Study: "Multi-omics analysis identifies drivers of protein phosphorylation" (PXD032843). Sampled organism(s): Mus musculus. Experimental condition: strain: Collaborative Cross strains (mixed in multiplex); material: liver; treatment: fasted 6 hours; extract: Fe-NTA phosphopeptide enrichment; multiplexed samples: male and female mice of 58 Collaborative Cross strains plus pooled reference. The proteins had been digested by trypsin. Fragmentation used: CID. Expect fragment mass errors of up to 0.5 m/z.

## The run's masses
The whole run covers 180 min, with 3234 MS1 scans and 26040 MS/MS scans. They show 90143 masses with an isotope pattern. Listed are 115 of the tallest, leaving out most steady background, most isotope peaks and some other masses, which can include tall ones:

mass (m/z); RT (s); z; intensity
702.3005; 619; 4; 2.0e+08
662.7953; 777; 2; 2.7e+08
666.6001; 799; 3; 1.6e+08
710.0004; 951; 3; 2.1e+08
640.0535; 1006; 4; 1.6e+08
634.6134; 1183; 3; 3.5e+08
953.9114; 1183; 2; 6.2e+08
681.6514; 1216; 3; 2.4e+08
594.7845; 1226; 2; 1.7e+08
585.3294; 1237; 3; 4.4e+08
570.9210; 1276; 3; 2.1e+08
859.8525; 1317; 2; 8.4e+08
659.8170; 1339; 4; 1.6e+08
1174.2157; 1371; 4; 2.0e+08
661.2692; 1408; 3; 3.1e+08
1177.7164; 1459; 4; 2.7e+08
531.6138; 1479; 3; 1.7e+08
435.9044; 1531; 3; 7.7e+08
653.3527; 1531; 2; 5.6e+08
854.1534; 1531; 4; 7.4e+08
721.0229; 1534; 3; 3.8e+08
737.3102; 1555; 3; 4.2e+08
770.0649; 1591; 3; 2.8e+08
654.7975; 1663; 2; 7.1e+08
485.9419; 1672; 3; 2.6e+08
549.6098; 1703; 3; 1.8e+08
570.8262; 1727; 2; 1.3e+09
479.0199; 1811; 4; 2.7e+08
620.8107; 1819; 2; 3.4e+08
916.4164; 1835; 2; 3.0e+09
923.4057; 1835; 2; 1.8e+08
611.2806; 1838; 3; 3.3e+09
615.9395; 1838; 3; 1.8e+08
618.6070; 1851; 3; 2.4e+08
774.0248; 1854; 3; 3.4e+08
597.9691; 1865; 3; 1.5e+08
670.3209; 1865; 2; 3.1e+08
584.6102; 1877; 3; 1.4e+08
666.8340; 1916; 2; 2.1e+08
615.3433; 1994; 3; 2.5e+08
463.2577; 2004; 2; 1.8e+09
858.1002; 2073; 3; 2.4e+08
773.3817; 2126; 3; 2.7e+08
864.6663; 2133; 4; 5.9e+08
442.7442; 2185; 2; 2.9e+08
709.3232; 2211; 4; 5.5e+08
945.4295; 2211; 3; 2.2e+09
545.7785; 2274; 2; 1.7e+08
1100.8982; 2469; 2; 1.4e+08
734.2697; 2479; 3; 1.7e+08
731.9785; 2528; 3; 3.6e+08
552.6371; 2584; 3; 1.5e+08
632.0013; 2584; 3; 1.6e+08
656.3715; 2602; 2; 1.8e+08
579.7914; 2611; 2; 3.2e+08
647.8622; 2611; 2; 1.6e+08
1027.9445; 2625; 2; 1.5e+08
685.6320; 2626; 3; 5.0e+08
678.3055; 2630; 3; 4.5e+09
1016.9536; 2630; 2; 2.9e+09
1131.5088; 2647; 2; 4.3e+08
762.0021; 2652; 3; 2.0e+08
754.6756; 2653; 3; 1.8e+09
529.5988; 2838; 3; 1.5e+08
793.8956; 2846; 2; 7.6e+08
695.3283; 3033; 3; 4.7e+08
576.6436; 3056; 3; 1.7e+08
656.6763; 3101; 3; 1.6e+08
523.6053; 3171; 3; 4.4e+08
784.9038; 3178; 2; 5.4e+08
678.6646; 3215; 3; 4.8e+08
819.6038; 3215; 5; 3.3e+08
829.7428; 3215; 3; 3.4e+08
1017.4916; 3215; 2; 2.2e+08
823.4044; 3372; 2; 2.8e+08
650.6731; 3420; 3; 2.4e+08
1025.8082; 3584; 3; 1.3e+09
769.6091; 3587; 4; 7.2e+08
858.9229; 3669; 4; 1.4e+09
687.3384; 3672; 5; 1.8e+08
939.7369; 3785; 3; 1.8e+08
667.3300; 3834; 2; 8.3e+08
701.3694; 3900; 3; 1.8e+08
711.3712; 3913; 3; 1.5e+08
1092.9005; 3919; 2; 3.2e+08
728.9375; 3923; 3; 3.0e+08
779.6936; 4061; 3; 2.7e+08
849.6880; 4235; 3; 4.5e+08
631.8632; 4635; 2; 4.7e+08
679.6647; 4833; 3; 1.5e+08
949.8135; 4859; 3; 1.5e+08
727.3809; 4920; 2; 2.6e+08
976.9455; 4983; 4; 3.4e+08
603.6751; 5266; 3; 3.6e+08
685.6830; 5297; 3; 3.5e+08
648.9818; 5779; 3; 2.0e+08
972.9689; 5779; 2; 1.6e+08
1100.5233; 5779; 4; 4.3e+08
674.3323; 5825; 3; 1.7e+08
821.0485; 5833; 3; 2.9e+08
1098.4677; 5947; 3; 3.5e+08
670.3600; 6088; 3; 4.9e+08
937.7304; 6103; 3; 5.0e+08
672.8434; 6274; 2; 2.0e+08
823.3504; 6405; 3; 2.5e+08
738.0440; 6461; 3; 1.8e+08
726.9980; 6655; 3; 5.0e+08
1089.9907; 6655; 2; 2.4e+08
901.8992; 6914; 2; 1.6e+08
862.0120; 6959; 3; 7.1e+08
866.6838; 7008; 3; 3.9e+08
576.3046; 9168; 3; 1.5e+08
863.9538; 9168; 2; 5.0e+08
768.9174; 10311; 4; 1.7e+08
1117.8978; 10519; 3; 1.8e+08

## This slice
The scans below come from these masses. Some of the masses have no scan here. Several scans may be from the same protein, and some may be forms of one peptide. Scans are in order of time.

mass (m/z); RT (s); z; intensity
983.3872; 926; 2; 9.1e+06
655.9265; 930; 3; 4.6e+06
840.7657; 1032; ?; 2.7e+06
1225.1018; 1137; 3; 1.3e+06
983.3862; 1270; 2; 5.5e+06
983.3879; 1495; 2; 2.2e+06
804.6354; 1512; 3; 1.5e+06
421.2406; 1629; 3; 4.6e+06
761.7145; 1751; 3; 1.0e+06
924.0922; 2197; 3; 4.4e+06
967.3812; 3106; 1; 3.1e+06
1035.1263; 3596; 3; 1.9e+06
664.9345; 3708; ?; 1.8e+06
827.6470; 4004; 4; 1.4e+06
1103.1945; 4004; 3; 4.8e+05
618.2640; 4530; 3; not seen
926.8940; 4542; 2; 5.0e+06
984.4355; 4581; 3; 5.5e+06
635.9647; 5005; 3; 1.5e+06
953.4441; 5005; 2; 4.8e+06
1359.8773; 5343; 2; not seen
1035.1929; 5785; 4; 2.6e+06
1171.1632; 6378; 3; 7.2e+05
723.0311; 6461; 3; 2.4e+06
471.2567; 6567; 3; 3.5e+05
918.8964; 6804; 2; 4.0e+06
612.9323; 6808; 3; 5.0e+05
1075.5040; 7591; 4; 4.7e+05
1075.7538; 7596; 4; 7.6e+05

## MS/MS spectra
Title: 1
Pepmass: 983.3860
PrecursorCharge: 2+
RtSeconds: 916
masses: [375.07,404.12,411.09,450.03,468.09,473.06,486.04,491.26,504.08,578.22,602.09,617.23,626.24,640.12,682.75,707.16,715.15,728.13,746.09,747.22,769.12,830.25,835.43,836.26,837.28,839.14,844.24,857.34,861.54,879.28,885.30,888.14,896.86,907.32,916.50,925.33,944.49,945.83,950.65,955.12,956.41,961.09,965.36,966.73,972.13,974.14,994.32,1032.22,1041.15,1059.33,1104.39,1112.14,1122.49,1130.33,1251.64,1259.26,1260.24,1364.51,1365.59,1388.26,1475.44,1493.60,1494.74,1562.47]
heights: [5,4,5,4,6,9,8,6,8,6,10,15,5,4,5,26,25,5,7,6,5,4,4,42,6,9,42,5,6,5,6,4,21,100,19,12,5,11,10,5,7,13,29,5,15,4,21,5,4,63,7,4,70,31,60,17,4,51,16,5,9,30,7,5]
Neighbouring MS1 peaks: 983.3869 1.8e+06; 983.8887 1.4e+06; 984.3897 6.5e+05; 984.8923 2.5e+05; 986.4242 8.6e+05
Assignments: 473.06: y4+, 602.09: y5+ +E, 715.15: y6+ +L, 844.24: y7+ +E, 972.13: y8+ +Q, 1059.33: y9+ +S, 1130.33: y10+ +A, 1259.26: y11+ +E, 1388.26: y12+ +E, 1475.44: y13+ +S, 404.12: b2+ +(tmt)-SS, 491.26: b3+ +S, 578.22: b4+ +S, 707.16: b5+ +E, 836.26: b6+ +E, 907.32: b7+ +A, 994.32: b8+ +S, 1122.49: b9+ +Q, 1251.64: b10+ +E, 1364.51: b11+ +L, 1493.60: b12+ +E, 375.07: y4-H3PO4+, 504.08: y5-H3PO4+, 617.23: y6-H3PO4+, 746.09: y7-H3PO4+, 955.12: y8-NH3+, 961.09: y9-H3PO4+, 1041.15: y9-H2O+, 1032.22: y10-H3PO4+, 1104.39: b9-H2O+, 879.28: a7+, 837.28: b6+ 13C, 1260.24: y11+ 13C, 1365.59: b11+ 13C, 1494.74: b12+ 13C
Proposed peptide: (tmt)-SSSSEEASQELES(ph)DDG 99%
From: PTB-containing, cubilin and LRP1-interacting protein (Pid1, Q3UBG2)

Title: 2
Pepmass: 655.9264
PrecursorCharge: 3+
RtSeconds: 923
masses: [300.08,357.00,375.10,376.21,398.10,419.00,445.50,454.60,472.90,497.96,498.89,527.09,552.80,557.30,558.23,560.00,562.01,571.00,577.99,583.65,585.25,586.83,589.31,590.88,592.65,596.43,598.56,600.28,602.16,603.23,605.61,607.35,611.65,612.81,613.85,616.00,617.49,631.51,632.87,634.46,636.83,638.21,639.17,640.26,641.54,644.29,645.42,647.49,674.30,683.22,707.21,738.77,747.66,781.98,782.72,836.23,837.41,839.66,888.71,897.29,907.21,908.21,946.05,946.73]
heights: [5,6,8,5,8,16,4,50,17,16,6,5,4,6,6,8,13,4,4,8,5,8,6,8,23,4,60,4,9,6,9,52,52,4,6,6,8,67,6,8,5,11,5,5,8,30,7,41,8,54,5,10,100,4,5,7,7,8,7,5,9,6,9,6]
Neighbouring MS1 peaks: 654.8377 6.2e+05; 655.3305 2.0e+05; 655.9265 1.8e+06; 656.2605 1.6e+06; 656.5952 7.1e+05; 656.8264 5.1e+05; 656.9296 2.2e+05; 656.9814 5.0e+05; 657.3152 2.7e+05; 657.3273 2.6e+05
The same neutral mass as scan 1, at another charge and at about the same time. Shared peaks include that scan's b5+, b6+, b7+, y4+ and y5+.
Assignments: 472.90: y4+, 602.16: y5+ +E, 707.21: b5+, 836.23: b6+ +E, 907.21: b7+ +A, 497.96: b8++ +S, 562.01: b9++ +Q, 683.22: b11++ +EL, 747.66: b12++ +E, 946.05: b15++ +S(ph)DD, 375.10: y4-H3PO4+, 839.66: b14-H3PO4++, 908.21: b7+ 13C
Proposed peptide: (tmt)-SSSSEEASQELES(ph)DDG 90%
From: PTB-containing, cubilin and LRP1-interacting protein (Pid1, Q3UBG2)

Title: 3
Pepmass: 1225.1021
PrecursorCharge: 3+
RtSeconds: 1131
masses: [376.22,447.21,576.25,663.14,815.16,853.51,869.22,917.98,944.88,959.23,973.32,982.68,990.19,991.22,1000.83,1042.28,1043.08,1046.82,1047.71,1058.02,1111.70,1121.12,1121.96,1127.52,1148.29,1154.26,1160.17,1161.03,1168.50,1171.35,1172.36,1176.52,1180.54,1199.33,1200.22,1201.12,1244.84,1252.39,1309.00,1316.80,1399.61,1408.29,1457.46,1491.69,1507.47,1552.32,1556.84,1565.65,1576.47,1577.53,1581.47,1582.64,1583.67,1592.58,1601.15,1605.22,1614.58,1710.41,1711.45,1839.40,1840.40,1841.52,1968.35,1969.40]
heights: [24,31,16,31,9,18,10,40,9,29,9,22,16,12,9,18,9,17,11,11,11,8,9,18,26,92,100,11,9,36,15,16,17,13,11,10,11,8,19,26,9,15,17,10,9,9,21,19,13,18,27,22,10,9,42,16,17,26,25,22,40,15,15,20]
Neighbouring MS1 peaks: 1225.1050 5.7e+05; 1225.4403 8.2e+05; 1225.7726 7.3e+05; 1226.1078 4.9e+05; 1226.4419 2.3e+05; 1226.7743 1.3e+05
Assignments: 376.22: y1+ +K(tmt), 447.21: y2+ +A, 576.25: y3+ +E, 663.14: y4+ +S, 959.23: y6+ +S(ph)E, 1576.47: y11+, 853.51: y12++ +E, 917.98: y13++ +E, 982.68: y14++ +E, 1046.82: y15++ +E, 1111.70: y16++ +E, 1168.50: y17++ +N, 1252.39: y18++ +S(ph), 1316.80: y19++ +E, 1042.28: b6+, 1171.35: b7+ +E, 1581.47: b10+ +S(ph)NE, 1710.41: b11+ +E, 1839.40: b12+ +E, 1199.33: y8-H2O+, 973.32: y14-H2O++, 1058.02: b15-H3PO4++, 1244.84: b18-H3PO4++, 1309.00: b19-H3PO4++, 1172.36: b7+ 13C, 1200.22: y8-H2O+ 13C, 1582.64: b10+ 13C, 1711.45: b11+ 13C
Proposed peptide: (tmt)-EEES(ph)EEES(ph)NEEEEEDDEEES(ph)ESEAK(tmt) 75%; (tmt)-EEES(ph)EEES(ph)NEEEEEDDEEESES(ph)EAK(tmt) 20%
The fragments leave the site open.
From: SWI/SNF-related matrix-associated actin-dependent regulator of chromatin subfamily A member 2 (Smarca2, Q6DIC0)

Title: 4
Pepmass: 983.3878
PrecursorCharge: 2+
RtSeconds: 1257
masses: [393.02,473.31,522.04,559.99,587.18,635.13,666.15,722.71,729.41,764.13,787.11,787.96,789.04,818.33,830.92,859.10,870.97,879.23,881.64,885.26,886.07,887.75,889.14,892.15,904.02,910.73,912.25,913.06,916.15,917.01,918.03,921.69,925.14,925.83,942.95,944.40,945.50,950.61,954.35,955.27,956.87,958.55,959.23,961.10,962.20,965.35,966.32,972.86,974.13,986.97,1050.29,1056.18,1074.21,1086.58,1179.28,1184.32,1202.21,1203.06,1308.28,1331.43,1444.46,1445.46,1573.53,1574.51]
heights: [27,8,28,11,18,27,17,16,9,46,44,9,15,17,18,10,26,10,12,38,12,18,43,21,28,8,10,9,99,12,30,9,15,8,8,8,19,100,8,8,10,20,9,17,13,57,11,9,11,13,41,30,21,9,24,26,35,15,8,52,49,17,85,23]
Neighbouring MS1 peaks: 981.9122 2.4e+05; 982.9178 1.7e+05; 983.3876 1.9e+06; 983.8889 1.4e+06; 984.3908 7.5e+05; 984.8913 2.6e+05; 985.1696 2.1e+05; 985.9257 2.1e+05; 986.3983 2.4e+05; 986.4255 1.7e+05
Assignments: 393.02: y4+, 522.04: y5+ +E, 635.13: y6+ +L, 764.13: y7+ +E, 892.15: y8+ +Q, 1050.29: y10+ +AS, 1179.28: y11+ +E, 1308.28: y12+ +E, 787.11: b5+, 916.15: b6+ +E, 1074.21: b8+ +AS, 1202.21: b9+ +Q, 1331.43: b10+ +E, 1444.46: b11+ +L, 1573.53: b12+ +E, 473.31: b3-H3PO4+, 818.33: b6-H3PO4+, 889.14: b7-H3PO4+, 1056.18: b8-H2O+, 1184.32: b9-H2O+, 959.23: a7+, 974.13: p-H2O++, 787.96: b5+ 13C, 917.01: b6+ 13C, 1203.06: b9+ 13C, 1445.46: b11+ 13C, 1574.51: b12+ 13C
Proposed peptide: (tmt)-SSS(ph)SEEASQELESDDG 30%; (tmt)-SS(ph)SSEEASQELESDDG 30%; (tmt)-SSSS(ph)EEASQELESDDG 30%; (tmt)-S(ph)SSSEEASQELESDDG 5%
The fragments leave the site open.
From: PTB-containing, cubilin and LRP1-interacting protein (Pid1, Q3UBG2)

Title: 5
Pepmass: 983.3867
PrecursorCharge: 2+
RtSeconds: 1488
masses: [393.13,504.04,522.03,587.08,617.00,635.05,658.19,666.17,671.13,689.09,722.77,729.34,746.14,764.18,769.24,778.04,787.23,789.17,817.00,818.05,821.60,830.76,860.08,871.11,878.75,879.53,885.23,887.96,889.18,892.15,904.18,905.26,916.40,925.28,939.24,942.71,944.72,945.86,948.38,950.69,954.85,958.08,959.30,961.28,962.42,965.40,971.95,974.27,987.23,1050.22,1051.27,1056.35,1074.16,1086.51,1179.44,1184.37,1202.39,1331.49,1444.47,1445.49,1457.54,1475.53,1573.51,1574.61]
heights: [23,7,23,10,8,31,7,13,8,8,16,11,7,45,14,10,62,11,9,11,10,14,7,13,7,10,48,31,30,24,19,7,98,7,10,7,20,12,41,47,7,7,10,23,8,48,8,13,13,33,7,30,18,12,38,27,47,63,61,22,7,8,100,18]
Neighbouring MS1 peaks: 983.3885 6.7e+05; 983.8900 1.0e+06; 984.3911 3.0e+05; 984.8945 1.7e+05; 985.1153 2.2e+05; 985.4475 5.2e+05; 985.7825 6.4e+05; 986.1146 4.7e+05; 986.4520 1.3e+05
Assignments: 393.13: y4+, 522.03: y5+ +E, 635.05: y6+ +L, 764.18: y7+ +E, 892.15: y8+ +Q, 1050.22: y10+ +AS, 1179.44: y11+ +E, 658.19: b4+, 787.23: b5+ +E, 916.40: b6+ +E, 987.23: b7+ +A, 1074.16: b8+ +S, 1202.39: b9+ +Q, 1331.49: b10+ +E, 1444.47: b11+ +L, 1573.51: b12+ +E, 504.04: y5-H2O+, 746.14: y7-H2O+, 961.28: y9-H2O+, 689.09: b5-H3PO4+, 769.24: b5-H2O+, 1056.35: b8-H2O+, 1184.37: b9-H2O+, 1475.53: b12-H3PO4+, 959.30: a7+, 974.27: p-H2O++, 962.42: y9-H2O+ 13C, 1051.27: y10+ 13C, 1445.49: b11+ 13C, 1574.61: b12+ 13C
Proposed peptide: (tmt)-SS(ph)SSEEASQELESDDG 45%; (tmt)-SSS(ph)SEEASQELESDDG 40%; (tmt)-S(ph)SSSEEASQELESDDG 5%; (tmt)-SSSS(ph)EEASQELESDDG 5%
The fragments leave the site open.
From: PTB-containing, cubilin and LRP1-interacting protein (Pid1, Q3UBG2)

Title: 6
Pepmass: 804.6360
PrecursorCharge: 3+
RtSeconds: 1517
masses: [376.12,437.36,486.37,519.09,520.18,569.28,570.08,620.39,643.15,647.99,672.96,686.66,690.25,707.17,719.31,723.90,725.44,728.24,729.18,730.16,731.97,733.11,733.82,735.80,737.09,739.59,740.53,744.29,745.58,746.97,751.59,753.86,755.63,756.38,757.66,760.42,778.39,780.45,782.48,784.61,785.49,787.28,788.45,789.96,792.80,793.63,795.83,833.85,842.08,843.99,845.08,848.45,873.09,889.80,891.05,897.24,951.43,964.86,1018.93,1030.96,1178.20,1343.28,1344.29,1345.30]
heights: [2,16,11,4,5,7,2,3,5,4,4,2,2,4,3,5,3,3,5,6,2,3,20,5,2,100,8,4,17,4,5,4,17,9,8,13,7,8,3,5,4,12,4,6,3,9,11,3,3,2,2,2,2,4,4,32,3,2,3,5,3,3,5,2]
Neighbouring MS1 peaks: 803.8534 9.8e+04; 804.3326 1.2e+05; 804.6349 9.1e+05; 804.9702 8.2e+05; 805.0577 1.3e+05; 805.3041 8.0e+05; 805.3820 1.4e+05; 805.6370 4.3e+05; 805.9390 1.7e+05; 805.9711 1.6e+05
Assignments: 729.18: y6+, 1344.29: y11+, 519.09: b2+ +(tmt)-C(cam)E, 486.37: b5++ +ERS(ph), 755.63: y13-H3PO4++, 795.83: y13-H2O++, 787.28: b4-NH3+, 437.36: b5-H3PO4++, 735.80: b10-H3PO4++, 793.63: b11-H3PO4++, 788.45: b4-NH3+ 13C, 1345.30: y11+ 13C
Proposed peptide: (tmt)-C(cam)EERS(ph)PS(ph)FGEDC(cam)YGSSR 99%
From: Dual specificity protein kinase CLK3 (Clk3, O35492)

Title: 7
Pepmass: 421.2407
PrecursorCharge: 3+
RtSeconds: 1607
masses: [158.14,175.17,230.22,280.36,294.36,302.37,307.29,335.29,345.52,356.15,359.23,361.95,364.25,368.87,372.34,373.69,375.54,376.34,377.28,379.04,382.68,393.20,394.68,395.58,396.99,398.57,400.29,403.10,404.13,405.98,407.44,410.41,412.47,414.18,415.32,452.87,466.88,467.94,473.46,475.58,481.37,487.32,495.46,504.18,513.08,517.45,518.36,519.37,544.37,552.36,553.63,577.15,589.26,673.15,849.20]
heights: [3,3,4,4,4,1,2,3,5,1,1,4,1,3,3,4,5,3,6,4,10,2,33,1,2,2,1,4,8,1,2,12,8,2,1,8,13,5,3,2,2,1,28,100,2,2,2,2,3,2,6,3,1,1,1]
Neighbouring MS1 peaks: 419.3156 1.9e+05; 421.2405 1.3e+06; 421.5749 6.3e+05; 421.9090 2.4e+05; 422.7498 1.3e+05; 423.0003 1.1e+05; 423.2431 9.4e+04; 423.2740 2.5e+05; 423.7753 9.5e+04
Assignments: none
Proposed peptide: none found

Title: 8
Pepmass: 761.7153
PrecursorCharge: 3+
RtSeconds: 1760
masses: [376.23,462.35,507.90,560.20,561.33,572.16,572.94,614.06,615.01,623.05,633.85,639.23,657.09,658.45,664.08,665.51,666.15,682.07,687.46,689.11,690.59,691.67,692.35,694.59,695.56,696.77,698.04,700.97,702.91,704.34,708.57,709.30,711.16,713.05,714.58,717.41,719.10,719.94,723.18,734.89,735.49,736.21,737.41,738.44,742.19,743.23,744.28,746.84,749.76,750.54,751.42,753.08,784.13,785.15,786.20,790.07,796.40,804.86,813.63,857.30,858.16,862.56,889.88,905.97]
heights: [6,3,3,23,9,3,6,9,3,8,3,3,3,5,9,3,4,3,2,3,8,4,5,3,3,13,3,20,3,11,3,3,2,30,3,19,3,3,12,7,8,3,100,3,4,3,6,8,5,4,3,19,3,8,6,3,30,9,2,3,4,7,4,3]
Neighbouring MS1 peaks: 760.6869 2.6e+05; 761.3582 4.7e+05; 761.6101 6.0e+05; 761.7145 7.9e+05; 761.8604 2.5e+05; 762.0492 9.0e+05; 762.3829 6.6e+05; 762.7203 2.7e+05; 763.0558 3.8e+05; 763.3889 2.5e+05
Assignments: 376.23: y1+ +K(tmt), 560.20: y3+ +PS, 623.05: b9++, 700.97: b11-H3PO4++, 561.33: y3+ 13C
Proposed peptide: (tmt)-DRDEVAVETSS(ph)PQPSK(tmt) 85%; (tmt)-DRDEVAVETS(ph)SPQPSK(tmt) 10%; (tmt)-DRDEVAVET(ph)SSPQPSK(tmt) 5%
The fragments leave the site open.
From: CBP80/20-dependent translation initiation factor (Ctif, Q6PEE2)

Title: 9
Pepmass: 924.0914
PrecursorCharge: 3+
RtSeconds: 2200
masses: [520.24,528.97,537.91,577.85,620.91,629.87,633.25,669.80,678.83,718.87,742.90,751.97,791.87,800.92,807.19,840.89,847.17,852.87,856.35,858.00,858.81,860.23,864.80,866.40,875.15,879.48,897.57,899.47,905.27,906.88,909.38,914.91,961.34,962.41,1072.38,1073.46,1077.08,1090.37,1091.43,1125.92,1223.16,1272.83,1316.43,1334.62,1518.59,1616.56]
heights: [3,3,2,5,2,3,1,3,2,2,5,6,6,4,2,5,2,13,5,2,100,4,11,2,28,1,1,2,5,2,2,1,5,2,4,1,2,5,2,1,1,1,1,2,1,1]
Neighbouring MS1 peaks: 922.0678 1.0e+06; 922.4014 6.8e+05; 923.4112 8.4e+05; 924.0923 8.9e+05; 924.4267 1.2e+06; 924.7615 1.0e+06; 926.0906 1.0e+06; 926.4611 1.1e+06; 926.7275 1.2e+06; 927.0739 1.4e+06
Assignments: 520.24: y3+ +SGK(tmt), 864.80: y6+ +C(cam)AI, 961.34: y7+ +P, 1090.37: y8+ +E, 1334.62: y10+ +ED, 1616.56: y12+ +S(ph)D, 866.40: y13++ +D, 577.85: b5++, 840.89: b9++, 1072.38: y8-H2O+, 1518.59: y12-H3PO4+, 528.97: b5-H3PO4++, 669.80: b7-H3PO4++, 791.87: b9-H3PO4++, 856.35: b10-H3PO4++, 1077.08: b14-H3PO4++, 962.41: y7+ 13C, 1073.46: y8-H2O+ 13C, 1091.43: y8+ 13C
Proposed peptide: (tmt)-K(tmt)RS(ph)EDS(ph)DEDEPC(cam)AISGK(tmt) 99%
From: Rho GTPase-activating protein 7 (Dlc1, Q9R0Z9)

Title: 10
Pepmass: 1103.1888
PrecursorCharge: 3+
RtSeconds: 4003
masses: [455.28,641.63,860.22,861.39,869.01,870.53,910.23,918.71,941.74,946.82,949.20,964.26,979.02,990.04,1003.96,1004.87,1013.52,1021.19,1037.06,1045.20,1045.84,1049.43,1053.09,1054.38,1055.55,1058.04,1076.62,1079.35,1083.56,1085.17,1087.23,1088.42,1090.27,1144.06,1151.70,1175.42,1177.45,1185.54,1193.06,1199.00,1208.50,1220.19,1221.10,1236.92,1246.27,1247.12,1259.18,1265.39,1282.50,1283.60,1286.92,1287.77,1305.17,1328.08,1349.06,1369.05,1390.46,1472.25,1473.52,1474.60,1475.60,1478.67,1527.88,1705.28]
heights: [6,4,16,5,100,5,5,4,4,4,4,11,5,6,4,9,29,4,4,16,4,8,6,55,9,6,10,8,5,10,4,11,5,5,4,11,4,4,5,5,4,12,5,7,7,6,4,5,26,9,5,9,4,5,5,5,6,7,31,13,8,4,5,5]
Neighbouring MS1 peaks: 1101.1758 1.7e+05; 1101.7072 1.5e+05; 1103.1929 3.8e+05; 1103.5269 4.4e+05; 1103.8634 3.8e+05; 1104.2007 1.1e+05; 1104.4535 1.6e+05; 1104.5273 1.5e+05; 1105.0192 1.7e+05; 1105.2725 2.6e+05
Assignments: 860.22: y5+, 1088.42: y7+ +VE, 1185.54: y8+ +P, 1282.50: y9+ +P, 869.01: y11++ +PK(tmt), 1220.19: b8+, 1390.46: b10+ +VA, 1013.52: b13++ +T(ph)PK(tmt), 1087.23: b7-H2O+, 1473.52: b11-H3PO4+, 964.26: b13-H3PO4++, 1004.87: b13-NH3++ or b13-H2O++, 1175.42: b17-H3PO4++ or y17-H3PO4++, 861.39: y5+ 13C, 1221.10: b8+ 13C, 1283.60: y9+ 13C, 1474.60: b11-H3PO4+ 13C
Proposed peptide: (tmt)-EDEEEEDDVAT(ph)PK(tmt)PPVEPEEEK(tmt) 99%
From: Cytoplasmic dynein 1 intermediate chain 2 (Dync1i2, O88487)

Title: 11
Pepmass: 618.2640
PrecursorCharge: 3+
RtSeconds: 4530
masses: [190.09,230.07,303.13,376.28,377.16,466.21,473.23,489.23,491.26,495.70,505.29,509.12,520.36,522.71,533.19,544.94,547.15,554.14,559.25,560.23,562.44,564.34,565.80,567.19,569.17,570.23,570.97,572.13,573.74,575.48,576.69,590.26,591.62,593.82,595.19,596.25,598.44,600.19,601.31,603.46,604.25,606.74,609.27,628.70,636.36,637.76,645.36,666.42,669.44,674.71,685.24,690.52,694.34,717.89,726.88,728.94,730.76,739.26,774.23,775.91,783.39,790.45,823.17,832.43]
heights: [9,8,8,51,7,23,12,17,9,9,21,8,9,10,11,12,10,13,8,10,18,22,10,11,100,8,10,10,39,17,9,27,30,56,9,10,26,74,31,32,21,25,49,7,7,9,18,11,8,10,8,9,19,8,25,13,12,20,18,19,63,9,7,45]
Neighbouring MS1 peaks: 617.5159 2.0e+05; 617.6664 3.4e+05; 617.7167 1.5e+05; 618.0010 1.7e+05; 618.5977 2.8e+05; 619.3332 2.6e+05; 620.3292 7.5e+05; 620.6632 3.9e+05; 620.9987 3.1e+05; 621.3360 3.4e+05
Assignments: 376.28: y1+ +K(tmt), 505.29: y2+ +E, 637.76: y8++, 694.34: y9++ +L, 775.91: y10++ +Y, 832.43: y11++ +L, 190.09: b1+ +(ac)-M(ox), 303.13: b2+ +L, 466.21: b3+ +Y, 674.71: b10++, 739.26: b11++ +E, 628.70: y8-H2O++, 783.39: y11-H3PO4++, 377.16: y1+ 13C
Proposed peptide: (ac)-M(ox)LYLEDNS(ph)EDEK(tmt) 98%
From: phosphatidate phosphatase (Lpin2, E9PWN0)

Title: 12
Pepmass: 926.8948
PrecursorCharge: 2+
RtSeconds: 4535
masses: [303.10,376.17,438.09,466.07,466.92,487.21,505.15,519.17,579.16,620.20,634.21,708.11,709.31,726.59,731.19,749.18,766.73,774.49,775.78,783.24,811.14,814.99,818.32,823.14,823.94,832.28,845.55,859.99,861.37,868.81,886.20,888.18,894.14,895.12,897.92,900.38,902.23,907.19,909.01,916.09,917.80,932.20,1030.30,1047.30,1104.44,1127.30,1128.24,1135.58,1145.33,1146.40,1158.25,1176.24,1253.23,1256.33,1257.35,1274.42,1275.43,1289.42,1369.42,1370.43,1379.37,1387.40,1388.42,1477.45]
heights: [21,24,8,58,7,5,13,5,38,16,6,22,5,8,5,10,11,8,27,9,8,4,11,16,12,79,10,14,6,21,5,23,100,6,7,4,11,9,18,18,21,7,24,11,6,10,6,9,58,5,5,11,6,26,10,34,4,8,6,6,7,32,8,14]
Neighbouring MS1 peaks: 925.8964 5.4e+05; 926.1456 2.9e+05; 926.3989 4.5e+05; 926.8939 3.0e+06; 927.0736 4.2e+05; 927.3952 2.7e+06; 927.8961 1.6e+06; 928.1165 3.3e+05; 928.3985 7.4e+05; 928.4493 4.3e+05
The same neutral mass as scan 11, at another charge and at about the same time. The peaks in common include that scan's b2+, b3+, y1+, y2+, y10++ and y11++.
Assignments: 376.17: y1+ +K(tmt), 505.15: y2+ +E, 620.20: y3+ +D, 749.18: y4+ +E, 1030.30: y6+ +NS(ph), 1145.33: y7+ +D, 1274.42: y8+ +E, 1387.40: y9+ +L, 775.78: y10++ +Y, 832.28: y11++ +L, 303.10: b2+ +(ac)-M(ox)L, 466.07: b3+ +Y, 579.16: b4+ +L, 708.11: b5+ +E, 823.14: b6+ +D, 1104.44: b8+ +NS(ph), 1477.45: b11+ +EDE, 487.21: y2-H2O+, 731.19: y4-H2O+, 818.32: y5-H3PO4+, 932.20: y6-H3PO4+, 1047.30: y7-H3PO4+, 1127.30: y7-H2O+, 1256.33: y8-H2O+, 1289.42: y9-H3PO4+, 1369.42: y9-H2O+, 1370.43: y9-NH3+, 766.73: y10-H2O++, 783.24: y11-H3PO4++, 1379.37: b11-H3PO4+, 438.09: a3+, 917.80: p-H2O++, 466.92: b3+ 13C, 1146.40: y7+ 13C, 1275.43: y8+ 13C, 1388.42: y9+ 13C
Proposed peptide: (ac)-M(ox)LYLEDNS(ph)EDEK(tmt) 99%
From: phosphatidate phosphatase (Lpin2, E9PWN0)

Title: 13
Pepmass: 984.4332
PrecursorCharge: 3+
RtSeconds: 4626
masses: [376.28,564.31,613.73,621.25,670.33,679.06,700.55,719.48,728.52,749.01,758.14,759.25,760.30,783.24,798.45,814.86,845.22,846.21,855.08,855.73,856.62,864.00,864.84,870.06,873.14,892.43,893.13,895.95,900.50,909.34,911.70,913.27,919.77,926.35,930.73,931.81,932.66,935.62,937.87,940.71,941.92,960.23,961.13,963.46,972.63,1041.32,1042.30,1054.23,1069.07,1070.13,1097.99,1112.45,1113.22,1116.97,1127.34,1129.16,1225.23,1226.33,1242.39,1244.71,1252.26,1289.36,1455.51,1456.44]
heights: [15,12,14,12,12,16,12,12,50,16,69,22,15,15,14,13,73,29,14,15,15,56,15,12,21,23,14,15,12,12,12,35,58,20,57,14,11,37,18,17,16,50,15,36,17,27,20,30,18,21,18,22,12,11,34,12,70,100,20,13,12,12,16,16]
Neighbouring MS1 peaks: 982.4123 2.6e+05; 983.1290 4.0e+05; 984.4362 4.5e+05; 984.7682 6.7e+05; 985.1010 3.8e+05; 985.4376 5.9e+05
Assignments: 1069.07: y6+, 1225.23: y8+ +GV, 798.45: y12++, 855.73: y13++ +D, 1054.23: y17++, 758.14: b5+, 845.22: b6+ +S, 1041.32: b8+ +PV, 1112.45: b9+ +A, 1455.51: b12+ +EDV, 728.52: b12++, 864.00: b15++ +GDV, 892.43: b16++ +G, 1127.34: y8-H3PO4+, 564.31: y8-H3PO4++, 1226.33: y9-H3PO4+, 759.25: b5+ 13C, 846.21: b6+ 13C, 1042.30: b8+ 13C, 1456.44: b12+ 13C
Proposed peptide: (tmt)-EEQAASPVAEDVGDVGVS(ph)S(ph)DDEK(tmt) 99%
From: phosphatidate phosphatase (Lpin2, E9PWN0)

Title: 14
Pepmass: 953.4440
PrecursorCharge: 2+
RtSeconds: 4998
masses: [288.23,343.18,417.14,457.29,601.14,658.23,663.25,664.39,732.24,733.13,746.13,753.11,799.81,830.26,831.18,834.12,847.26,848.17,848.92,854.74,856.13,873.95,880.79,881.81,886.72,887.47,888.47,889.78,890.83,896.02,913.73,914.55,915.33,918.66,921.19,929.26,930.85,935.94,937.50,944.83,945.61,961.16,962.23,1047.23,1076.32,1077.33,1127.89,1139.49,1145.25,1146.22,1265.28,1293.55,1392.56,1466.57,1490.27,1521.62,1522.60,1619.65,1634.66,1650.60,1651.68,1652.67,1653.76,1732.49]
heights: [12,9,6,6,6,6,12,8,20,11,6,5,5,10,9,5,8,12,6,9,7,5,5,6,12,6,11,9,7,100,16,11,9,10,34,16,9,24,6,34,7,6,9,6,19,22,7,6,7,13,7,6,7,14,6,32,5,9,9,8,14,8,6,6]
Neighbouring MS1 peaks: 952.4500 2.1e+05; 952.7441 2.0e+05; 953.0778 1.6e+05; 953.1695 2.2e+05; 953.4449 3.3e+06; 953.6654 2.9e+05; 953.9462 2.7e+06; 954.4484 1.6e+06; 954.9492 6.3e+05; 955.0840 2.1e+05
Assignments: 288.23: y2+ +IR, 417.14: y3+ +E, 663.25: y5+ +FV, 830.26: y6+ +S(ph), 343.18: b1+ +(tmt)-L, 457.29: b2+ +N, 601.14: b4+ +SG, 658.23: b5+ +G, 1076.32: b9+, 732.24: y6-H3PO4+, 847.26: y7-H3PO4+, 1145.25: b10-H3PO4+, 733.13: y6-H3PO4+ 13C
Proposed peptide: (tmt)-LNSGGSSEDS(ph)FVEIR 99%
From: Optineurin (Optn, Q8K3K8)

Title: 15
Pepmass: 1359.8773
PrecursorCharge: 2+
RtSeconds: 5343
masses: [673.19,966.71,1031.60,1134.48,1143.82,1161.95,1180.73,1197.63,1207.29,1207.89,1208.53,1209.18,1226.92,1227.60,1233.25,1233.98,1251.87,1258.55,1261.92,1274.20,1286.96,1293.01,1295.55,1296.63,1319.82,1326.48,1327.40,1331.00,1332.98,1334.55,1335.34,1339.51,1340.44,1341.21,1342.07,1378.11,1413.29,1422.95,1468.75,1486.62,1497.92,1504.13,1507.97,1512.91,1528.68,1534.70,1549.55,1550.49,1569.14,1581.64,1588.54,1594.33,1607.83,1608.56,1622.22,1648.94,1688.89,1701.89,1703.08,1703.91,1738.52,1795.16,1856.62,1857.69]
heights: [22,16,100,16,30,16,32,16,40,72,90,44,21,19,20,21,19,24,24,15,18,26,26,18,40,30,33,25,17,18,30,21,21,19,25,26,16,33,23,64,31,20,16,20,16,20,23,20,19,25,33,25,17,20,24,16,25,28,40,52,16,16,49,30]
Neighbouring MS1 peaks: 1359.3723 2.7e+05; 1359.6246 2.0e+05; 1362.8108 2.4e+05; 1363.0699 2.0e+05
Assignments: none
Proposed peptide: no confident match

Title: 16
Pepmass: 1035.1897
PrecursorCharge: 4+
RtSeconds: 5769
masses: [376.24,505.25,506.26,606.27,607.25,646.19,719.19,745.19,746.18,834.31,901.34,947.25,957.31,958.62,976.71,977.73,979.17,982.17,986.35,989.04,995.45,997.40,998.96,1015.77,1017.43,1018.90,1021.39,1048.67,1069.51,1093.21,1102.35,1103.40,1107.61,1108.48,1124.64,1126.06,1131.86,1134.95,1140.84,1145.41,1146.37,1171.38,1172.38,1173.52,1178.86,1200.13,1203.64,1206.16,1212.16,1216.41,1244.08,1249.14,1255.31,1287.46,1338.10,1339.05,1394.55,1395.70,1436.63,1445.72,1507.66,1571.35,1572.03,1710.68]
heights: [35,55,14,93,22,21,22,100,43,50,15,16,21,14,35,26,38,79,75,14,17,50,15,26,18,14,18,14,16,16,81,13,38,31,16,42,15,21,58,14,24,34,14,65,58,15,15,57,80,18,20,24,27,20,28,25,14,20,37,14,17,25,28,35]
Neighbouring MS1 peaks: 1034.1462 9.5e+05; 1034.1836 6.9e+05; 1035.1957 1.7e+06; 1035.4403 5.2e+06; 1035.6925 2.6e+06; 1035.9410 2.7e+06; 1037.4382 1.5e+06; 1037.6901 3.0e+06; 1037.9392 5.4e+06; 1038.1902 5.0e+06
Assignments: 376.24: y1+ +K(tmt), 505.25: y2+ +E, 606.27: y3+ +T, 719.19: y4+ +L, 834.31: y5+ +D, 997.40: y6+ +Y, 1255.31: y8+ +EE, 1131.86: y24+++, 646.19: b4+, 745.19: b5+ +V, 957.31: b7+ +PD, 1171.38: b9+ +DV, 1102.35: b16++, 1571.35: b23++, 1287.46: y17-H2O++, 506.26: y2+ 13C, 607.25: y3+ 13C, 746.18: b5+ 13C, 1172.38: b9+ 13C
Proposed peptide: (tmt)-SAEEVPDDVDMEGNK(tmt)ES(ph)DDS(ph)DEEYDLTEK(tmt) 85%
From: WD repeat-containing protein 75 (Wdr75, Q3U821)

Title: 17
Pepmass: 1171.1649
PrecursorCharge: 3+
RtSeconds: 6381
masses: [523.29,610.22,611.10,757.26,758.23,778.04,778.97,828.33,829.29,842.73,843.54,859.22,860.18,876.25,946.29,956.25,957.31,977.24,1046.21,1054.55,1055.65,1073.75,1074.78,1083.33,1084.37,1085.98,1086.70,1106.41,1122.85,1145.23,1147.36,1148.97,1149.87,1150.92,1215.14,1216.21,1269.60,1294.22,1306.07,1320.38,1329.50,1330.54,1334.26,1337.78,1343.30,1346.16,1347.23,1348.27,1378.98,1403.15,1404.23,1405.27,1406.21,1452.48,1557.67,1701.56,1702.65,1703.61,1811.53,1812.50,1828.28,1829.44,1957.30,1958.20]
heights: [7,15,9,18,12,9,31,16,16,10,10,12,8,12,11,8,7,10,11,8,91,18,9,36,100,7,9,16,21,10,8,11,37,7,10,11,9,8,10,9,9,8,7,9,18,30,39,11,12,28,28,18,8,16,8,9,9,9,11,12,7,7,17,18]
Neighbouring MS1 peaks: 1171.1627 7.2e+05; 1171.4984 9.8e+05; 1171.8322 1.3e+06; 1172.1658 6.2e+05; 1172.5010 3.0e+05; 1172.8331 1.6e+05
Assignments: 523.29: y2+ +FK(tmt), 610.22: y3+ +S, 757.26: y4+ +F, 828.33: y5+ +A, 956.25: y7+ +GA, 1329.50: y10+ +EED, 842.73: y13++ +EPE, 1083.33: y18++, 1148.97: y19++ +M, 1215.14: b8+, 1346.16: b9+ +M, 1147.36: b18-H2O++, 1269.60: b20-H2O++, 1330.54: y10+ 13C
Proposed peptide: (tmt)-QDEDS(ph)DSEMGPPTEEPEEEDGAAFSFK(tmt) 65%; (tmt)-QDEDSDS(ph)EMGPPTEEPEEEDGAAFSFK(tmt) 30%
The fragments leave the site open.
From: Matrix-remodeling-associated protein 7 (Mxra7, Q9CZH7)

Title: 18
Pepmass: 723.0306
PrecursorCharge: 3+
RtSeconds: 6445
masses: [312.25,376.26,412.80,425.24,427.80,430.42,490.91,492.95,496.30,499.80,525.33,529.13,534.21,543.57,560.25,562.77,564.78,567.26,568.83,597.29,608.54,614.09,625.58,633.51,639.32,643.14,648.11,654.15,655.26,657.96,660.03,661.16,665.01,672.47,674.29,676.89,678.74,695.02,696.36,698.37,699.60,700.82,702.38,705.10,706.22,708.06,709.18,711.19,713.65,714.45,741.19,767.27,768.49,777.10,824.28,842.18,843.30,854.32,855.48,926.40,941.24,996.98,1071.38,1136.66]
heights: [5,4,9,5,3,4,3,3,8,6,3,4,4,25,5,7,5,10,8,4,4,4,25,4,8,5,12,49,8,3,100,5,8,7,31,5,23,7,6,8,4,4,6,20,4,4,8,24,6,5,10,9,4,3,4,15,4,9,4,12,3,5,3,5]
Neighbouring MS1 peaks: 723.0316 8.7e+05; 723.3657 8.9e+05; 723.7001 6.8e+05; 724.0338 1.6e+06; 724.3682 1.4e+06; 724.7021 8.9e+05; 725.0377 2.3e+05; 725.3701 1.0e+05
Assignments: 425.24: y3+ +IHR, 496.30: y4+ +A, 567.26: y5+ +A, 654.15: y6+ +S, 767.27: y7+ +L, 854.32: y8+ +S, 941.24: y9+ +S, 499.80: y10++ +G, 713.65: y13++ +TC(cam)S(ph), 741.19: b5+, 842.18: b6+ +T, 996.98: b17++, 534.21: y11-H3PO4++, 1071.38: b8-H3PO4+, 564.78: b9-H3PO4++, 648.11: b10-H2O++, 705.10: y13-NH3++ or y13-H2O++, 655.26: y6+ 13C, 843.30: b6+ 13C, 855.48: y8+ 13C
Proposed peptide: (tmt)-LSLPTTC(cam)S(ph)GSSLSAAIHR 65%; (tmt)-LSLPTT(ph)C(cam)SGSSLSAAIHR 20%; (tmt)-LSLPTTC(cam)SGS(ph)SLSAAIHR 5%; (tmt)-LSLPT(ph)TC(cam)SGSSLSAAIHR 5%
The fragments leave the site open.
From: Growth factor receptor-bound protein 7 (Grb7, Q03160)

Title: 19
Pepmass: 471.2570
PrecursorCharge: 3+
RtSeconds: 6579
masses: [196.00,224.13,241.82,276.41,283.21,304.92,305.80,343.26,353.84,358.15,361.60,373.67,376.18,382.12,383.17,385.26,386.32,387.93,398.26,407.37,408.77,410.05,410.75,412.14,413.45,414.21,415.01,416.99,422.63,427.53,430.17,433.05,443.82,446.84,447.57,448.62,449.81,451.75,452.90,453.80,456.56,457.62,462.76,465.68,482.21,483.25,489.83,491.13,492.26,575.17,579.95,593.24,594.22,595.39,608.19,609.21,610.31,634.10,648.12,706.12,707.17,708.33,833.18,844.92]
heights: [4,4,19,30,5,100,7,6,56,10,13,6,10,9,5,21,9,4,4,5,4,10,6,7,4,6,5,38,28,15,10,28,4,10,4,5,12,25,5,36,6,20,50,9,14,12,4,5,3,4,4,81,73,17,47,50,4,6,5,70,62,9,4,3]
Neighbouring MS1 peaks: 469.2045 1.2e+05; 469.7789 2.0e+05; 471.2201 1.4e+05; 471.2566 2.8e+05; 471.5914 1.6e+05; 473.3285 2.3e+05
Assignments: 385.26: y3+ +PLR, 482.21: y4+ +P, 241.82: y4++, 706.12: y6+ +GS(ph), 353.84: y6++, 410.05: y7++ +L, 343.26: b1+ +(tmt)-L, 430.17: b2+ +S, 593.24: b3+ +Y, 382.12: b5++ +LG, 276.41: y5-H3PO4++, 304.92: y6-H3PO4++, 412.14: b2-H2O+, 416.99: b6-H3PO4++
Proposed peptide: (tmt)-LSYLGS(ph)PPLR 99%
From: Growth factor receptor-bound protein 7 (Grb7, Q03160)

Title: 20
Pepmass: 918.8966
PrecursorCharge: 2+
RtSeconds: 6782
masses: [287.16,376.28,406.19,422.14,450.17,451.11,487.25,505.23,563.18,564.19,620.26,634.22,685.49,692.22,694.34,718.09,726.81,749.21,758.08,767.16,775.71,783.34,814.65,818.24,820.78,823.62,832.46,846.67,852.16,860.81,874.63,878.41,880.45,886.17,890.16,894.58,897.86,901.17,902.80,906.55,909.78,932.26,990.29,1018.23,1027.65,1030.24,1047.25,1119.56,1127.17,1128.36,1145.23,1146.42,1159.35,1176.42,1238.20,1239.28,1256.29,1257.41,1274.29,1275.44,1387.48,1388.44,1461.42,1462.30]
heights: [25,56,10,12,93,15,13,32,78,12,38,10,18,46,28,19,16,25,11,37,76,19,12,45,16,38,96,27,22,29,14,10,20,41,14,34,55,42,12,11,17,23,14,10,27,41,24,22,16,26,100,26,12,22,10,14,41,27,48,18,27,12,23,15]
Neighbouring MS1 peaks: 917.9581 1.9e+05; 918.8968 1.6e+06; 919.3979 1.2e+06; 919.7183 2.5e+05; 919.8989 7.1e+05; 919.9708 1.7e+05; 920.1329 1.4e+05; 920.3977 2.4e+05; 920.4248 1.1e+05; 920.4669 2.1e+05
Compared with scan 11, the neutral mass is about 15.99 Da lighter. Recurring here: that scan's y1+, y2+, y9++, y10++ and y11++. Shifted by that mass: scan 11's b2+ to 287.16, b3+ to 450.17.
Assignments: 376.28: y1+ +K(tmt), 505.23: y2+ +E, 620.26: y3+ +D, 749.21: y4+ +E, 1030.24: y6+ +NS(ph), 1145.23: y7+ +D, 1274.29: y8+ +E, 1387.48: y9+ +L, 694.34: y9++, 775.71: y10++ +Y, 832.46: y11++ +L, 287.16: b2+ +(ac)-ML, 450.17: b3+ +Y, 563.18: b4+ +L, 692.22: b5+ +E, 1461.42: b11+, 487.25: y2-H2O+, 818.24: y5-H3PO4+, 932.26: y6-H3PO4+, 1128.36: y7-NH3+, 1176.42: y8-H3PO4+, 726.81: y10-H3PO4++, 783.34: y11-H3PO4++, 990.29: b8-H3PO4+, 422.14: a3+, 909.78: p-H2O++, 451.11: b3+ 13C, 564.19: b4+ 13C, 1146.42: y7+ 13C, 1275.44: y8+ 13C, 1388.44: y9+ 13C, 1462.30: b11+ 13C
Proposed peptide: (ac)-MLYLEDNS(ph)EDEK(tmt) 99%
From: phosphatidate phosphatase (Lpin2, E9PWN0)

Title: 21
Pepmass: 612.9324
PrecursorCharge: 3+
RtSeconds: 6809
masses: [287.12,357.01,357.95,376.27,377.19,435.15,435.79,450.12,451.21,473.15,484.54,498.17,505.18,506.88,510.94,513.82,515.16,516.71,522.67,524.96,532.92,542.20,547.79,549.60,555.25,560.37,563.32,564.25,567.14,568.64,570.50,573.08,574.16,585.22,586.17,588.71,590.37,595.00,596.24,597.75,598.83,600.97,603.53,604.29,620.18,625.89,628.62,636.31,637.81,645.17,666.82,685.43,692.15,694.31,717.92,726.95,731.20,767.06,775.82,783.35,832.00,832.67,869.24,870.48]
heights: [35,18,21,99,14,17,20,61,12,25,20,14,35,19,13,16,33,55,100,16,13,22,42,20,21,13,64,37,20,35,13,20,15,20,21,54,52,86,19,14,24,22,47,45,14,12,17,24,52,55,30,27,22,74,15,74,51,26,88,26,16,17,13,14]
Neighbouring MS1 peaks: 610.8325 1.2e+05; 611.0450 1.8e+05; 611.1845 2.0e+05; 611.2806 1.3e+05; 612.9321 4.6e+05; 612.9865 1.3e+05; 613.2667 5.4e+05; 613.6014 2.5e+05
The same neutral mass as scan 20, in a different charge state and at about the same time. Recurring here: scan 20's b2+, b3+, b4+, y1+, y2+, y9++ and y10++.
Assignments: 376.27: y1+ +K(tmt), 505.18: y2+ +E, 637.81: y8++, 694.31: y9++ +L, 775.82: y10++ +Y, 287.12: b2+ +(ac)-ML, 450.12: b3+ +Y, 563.32: b4+ +L, 666.82: b10++, 731.20: b11++ +E, 560.37: b9-H3PO4++, 377.19: y1+ 13C, 451.21: b3+ 13C
Proposed peptide: (ac)-MLYLEDNS(ph)EDEK(tmt) 99%
From: phosphatidate phosphatase (Lpin2, E9PWN0)

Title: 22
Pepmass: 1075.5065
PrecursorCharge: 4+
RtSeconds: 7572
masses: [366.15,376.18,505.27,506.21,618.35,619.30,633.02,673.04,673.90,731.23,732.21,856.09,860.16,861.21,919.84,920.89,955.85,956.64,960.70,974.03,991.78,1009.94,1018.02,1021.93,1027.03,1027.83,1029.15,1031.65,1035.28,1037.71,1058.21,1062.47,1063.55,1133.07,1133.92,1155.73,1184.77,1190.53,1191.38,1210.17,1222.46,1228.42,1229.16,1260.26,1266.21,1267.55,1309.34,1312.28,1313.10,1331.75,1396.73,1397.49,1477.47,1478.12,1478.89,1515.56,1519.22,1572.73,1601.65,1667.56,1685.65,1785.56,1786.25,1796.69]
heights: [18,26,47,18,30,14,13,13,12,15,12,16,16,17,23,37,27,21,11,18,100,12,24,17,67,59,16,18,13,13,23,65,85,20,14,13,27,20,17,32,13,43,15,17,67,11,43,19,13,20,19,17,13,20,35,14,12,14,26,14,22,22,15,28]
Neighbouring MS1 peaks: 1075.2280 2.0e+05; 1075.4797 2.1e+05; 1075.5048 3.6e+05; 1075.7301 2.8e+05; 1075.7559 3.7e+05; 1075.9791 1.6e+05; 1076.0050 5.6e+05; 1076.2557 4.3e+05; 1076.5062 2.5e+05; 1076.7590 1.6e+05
Assignments: 376.18: y1+ +K(tmt), 505.27: y2+ +E, 618.35: y3+ +L, 731.23: y4+ +L, 366.15: y4++, 1515.56: y12+, 633.02: b8++, 856.09: b12++, 920.89: b13++ +E, 955.85: b14++ +A, 991.78: b15++ +A, 1027.03: b16++ +A, 1062.47: b17++ +A, 1037.71: b7-H3PO4+, 506.21: y2+ 13C, 619.30: y3+ 13C
Proposed peptide: (tmt)-RPQFS(ph)PIESC(cam)QAEAAAASNGTGDEEDDGPAAELLEK(tmt) 70%; (tmt)-RPQFSPIES(ph)C(cam)QAEAAAASNGTGDEEDDGPAAELLEK(tmt) 20%
The fragments leave the site open.
From: HEAT repeat-containing protein 3 (Heatr3, Q8BQM4)

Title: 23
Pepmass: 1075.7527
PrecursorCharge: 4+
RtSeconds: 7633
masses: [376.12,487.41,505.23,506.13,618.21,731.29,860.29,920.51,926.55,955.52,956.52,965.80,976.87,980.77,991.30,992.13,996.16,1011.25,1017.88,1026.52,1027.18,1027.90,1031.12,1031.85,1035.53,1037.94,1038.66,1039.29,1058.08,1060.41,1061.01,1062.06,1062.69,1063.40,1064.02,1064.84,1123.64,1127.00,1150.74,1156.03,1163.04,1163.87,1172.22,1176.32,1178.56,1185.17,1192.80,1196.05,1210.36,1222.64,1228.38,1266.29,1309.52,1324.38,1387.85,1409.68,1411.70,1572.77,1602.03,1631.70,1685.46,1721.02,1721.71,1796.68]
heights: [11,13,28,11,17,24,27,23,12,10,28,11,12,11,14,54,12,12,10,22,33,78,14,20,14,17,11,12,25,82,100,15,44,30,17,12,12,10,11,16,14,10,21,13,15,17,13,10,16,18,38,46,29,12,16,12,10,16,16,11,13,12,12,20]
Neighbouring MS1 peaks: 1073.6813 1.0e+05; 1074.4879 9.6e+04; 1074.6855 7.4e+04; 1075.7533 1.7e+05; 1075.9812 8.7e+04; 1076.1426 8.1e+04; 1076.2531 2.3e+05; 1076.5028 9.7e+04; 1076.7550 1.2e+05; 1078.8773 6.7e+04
Assignments: 376.12: y1+ +K(tmt), 505.23: y2+ +E, 618.21: y3+ +L, 731.29: y4+ +L, 860.29: y5+ +E, 920.51: b13++, 991.30: b15++ +AA, 1027.18: b16++ +A, 1062.69: b17++ +A, 1163.04: b19++ +SN, 506.13: y2+ 13C
Proposed peptide: (tmt)-RPQFS(ph)PIESC(cam)QAEAAAASNGTGDEEDDGPAAELLEK(tmt) at M+1 40%; (tmt)-RPQFSPIES(ph)C(cam)QAEAAAASNGTGDEEDDGPAAELLEK(tmt) at M+1 30%; (tmt)-RPQFS(ph)PIESC(cam)QAEAAAASN(deam)GTGDEEDDGPAAELLEK(tmt) 10%
From: HEAT repeat-containing protein 3 (Heatr3, Q8BQM4)

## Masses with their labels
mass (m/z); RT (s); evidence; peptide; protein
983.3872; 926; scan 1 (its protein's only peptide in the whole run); (tmt)-SSSSEEASQELES(ph)DDG; Pid1 (rests on one peptide)
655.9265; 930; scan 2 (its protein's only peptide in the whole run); (tmt)-SSSSEEASQELES(ph)DDG; Pid1 (rests on one peptide)
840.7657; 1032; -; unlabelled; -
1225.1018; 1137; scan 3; (tmt)-EEES(ph)EEES(ph)NEEEEEDDEEES(ph)ESEAK(tmt) (site uncertain); Smarca2
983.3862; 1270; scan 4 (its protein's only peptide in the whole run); (tmt)-SSS(ph)SEEASQELESDDG (site uncertain); Pid1 (rests on one peptide)
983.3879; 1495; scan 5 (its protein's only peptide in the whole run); (tmt)-SS(ph)SSEEASQELESDDG (site uncertain); Pid1 (rests on one peptide)
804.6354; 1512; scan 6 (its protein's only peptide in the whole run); (tmt)-C(cam)EERS(ph)PS(ph)FGEDC(cam)YGSSR; Clk3 (rests on one peptide)
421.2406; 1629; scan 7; unlabelled; -
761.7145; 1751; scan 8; (tmt)-DRDEVAVETSS(ph)PQPSK(tmt) (site uncertain); Ctif
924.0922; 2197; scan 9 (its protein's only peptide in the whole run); (tmt)-K(tmt)RS(ph)EDS(ph)DEDEPC(cam)AISGK(tmt); Dlc1 (rests on one peptide)
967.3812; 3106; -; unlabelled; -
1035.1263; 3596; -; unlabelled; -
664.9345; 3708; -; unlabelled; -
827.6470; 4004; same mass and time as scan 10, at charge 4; (tmt)-EDEEEEDDVAT(ph)PK(tmt)PPVEPEEEK(tmt); Dync1i2
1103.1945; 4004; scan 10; (tmt)-EDEEEEDDVAT(ph)PK(tmt)PPVEPEEEK(tmt); Dync1i2
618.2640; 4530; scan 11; (ac)-M(ox)LYLEDNS(ph)EDEK(tmt); Lpin2
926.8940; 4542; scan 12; (ac)-M(ox)LYLEDNS(ph)EDEK(tmt); Lpin2
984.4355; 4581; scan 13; (tmt)-EEQAASPVAEDVGDVGVS(ph)S(ph)DDEK(tmt); Lpin2
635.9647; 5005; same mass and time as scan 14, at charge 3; (tmt)-LNSGGSSEDS(ph)FVEIR; Optn
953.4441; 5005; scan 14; (tmt)-LNSGGSSEDS(ph)FVEIR; Optn
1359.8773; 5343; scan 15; unlabelled; -
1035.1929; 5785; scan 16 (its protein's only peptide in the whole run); (tmt)-SAEEVPDDVDMEGNK(tmt)ES(ph)DDS(ph)DEEYDLTEK(tmt); Wdr75 (rests on one peptide)
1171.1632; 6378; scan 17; (tmt)-QDEDS(ph)DSEMGPPTEEPEEEDGAAFSFK(tmt) (site uncertain); Mxra7
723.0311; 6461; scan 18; (tmt)-LSLPTTC(cam)S(ph)GSSLSAAIHR (site uncertain); Grb7
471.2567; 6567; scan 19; (tmt)-LSYLGS(ph)PPLR; Grb7
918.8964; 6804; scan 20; (ac)-MLYLEDNS(ph)EDEK(tmt); Lpin2
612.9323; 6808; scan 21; (ac)-MLYLEDNS(ph)EDEK(tmt); Lpin2
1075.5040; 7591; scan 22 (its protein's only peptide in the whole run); (tmt)-RPQFS(ph)PIESC(cam)QAEAAAASNGTGDEEDDGPAAELLEK(tmt) (site uncertain); Heatr3 (rests on one peptide)
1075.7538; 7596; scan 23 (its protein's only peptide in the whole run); (tmt)-RPQFS(ph)PIESC(cam)QAEAAAASNGTGDEEDDGPAAELLEK(tmt) at M+1 (modification uncertain); Heatr3 (rests on one peptide)

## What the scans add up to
- Scans 11, 12, 13, 20 and 21: 2 peptides of phosphatidate phosphatase (Lpin2, E9PWN0). These scans cover residues 1-12 and 207-229 of its 931 residues.
- Scans 18 and 19: 2 peptides of Growth factor receptor-bound protein 7 (Grb7, Q03160). These scans cover residues 359-368 and 413-430 of its 535 residues.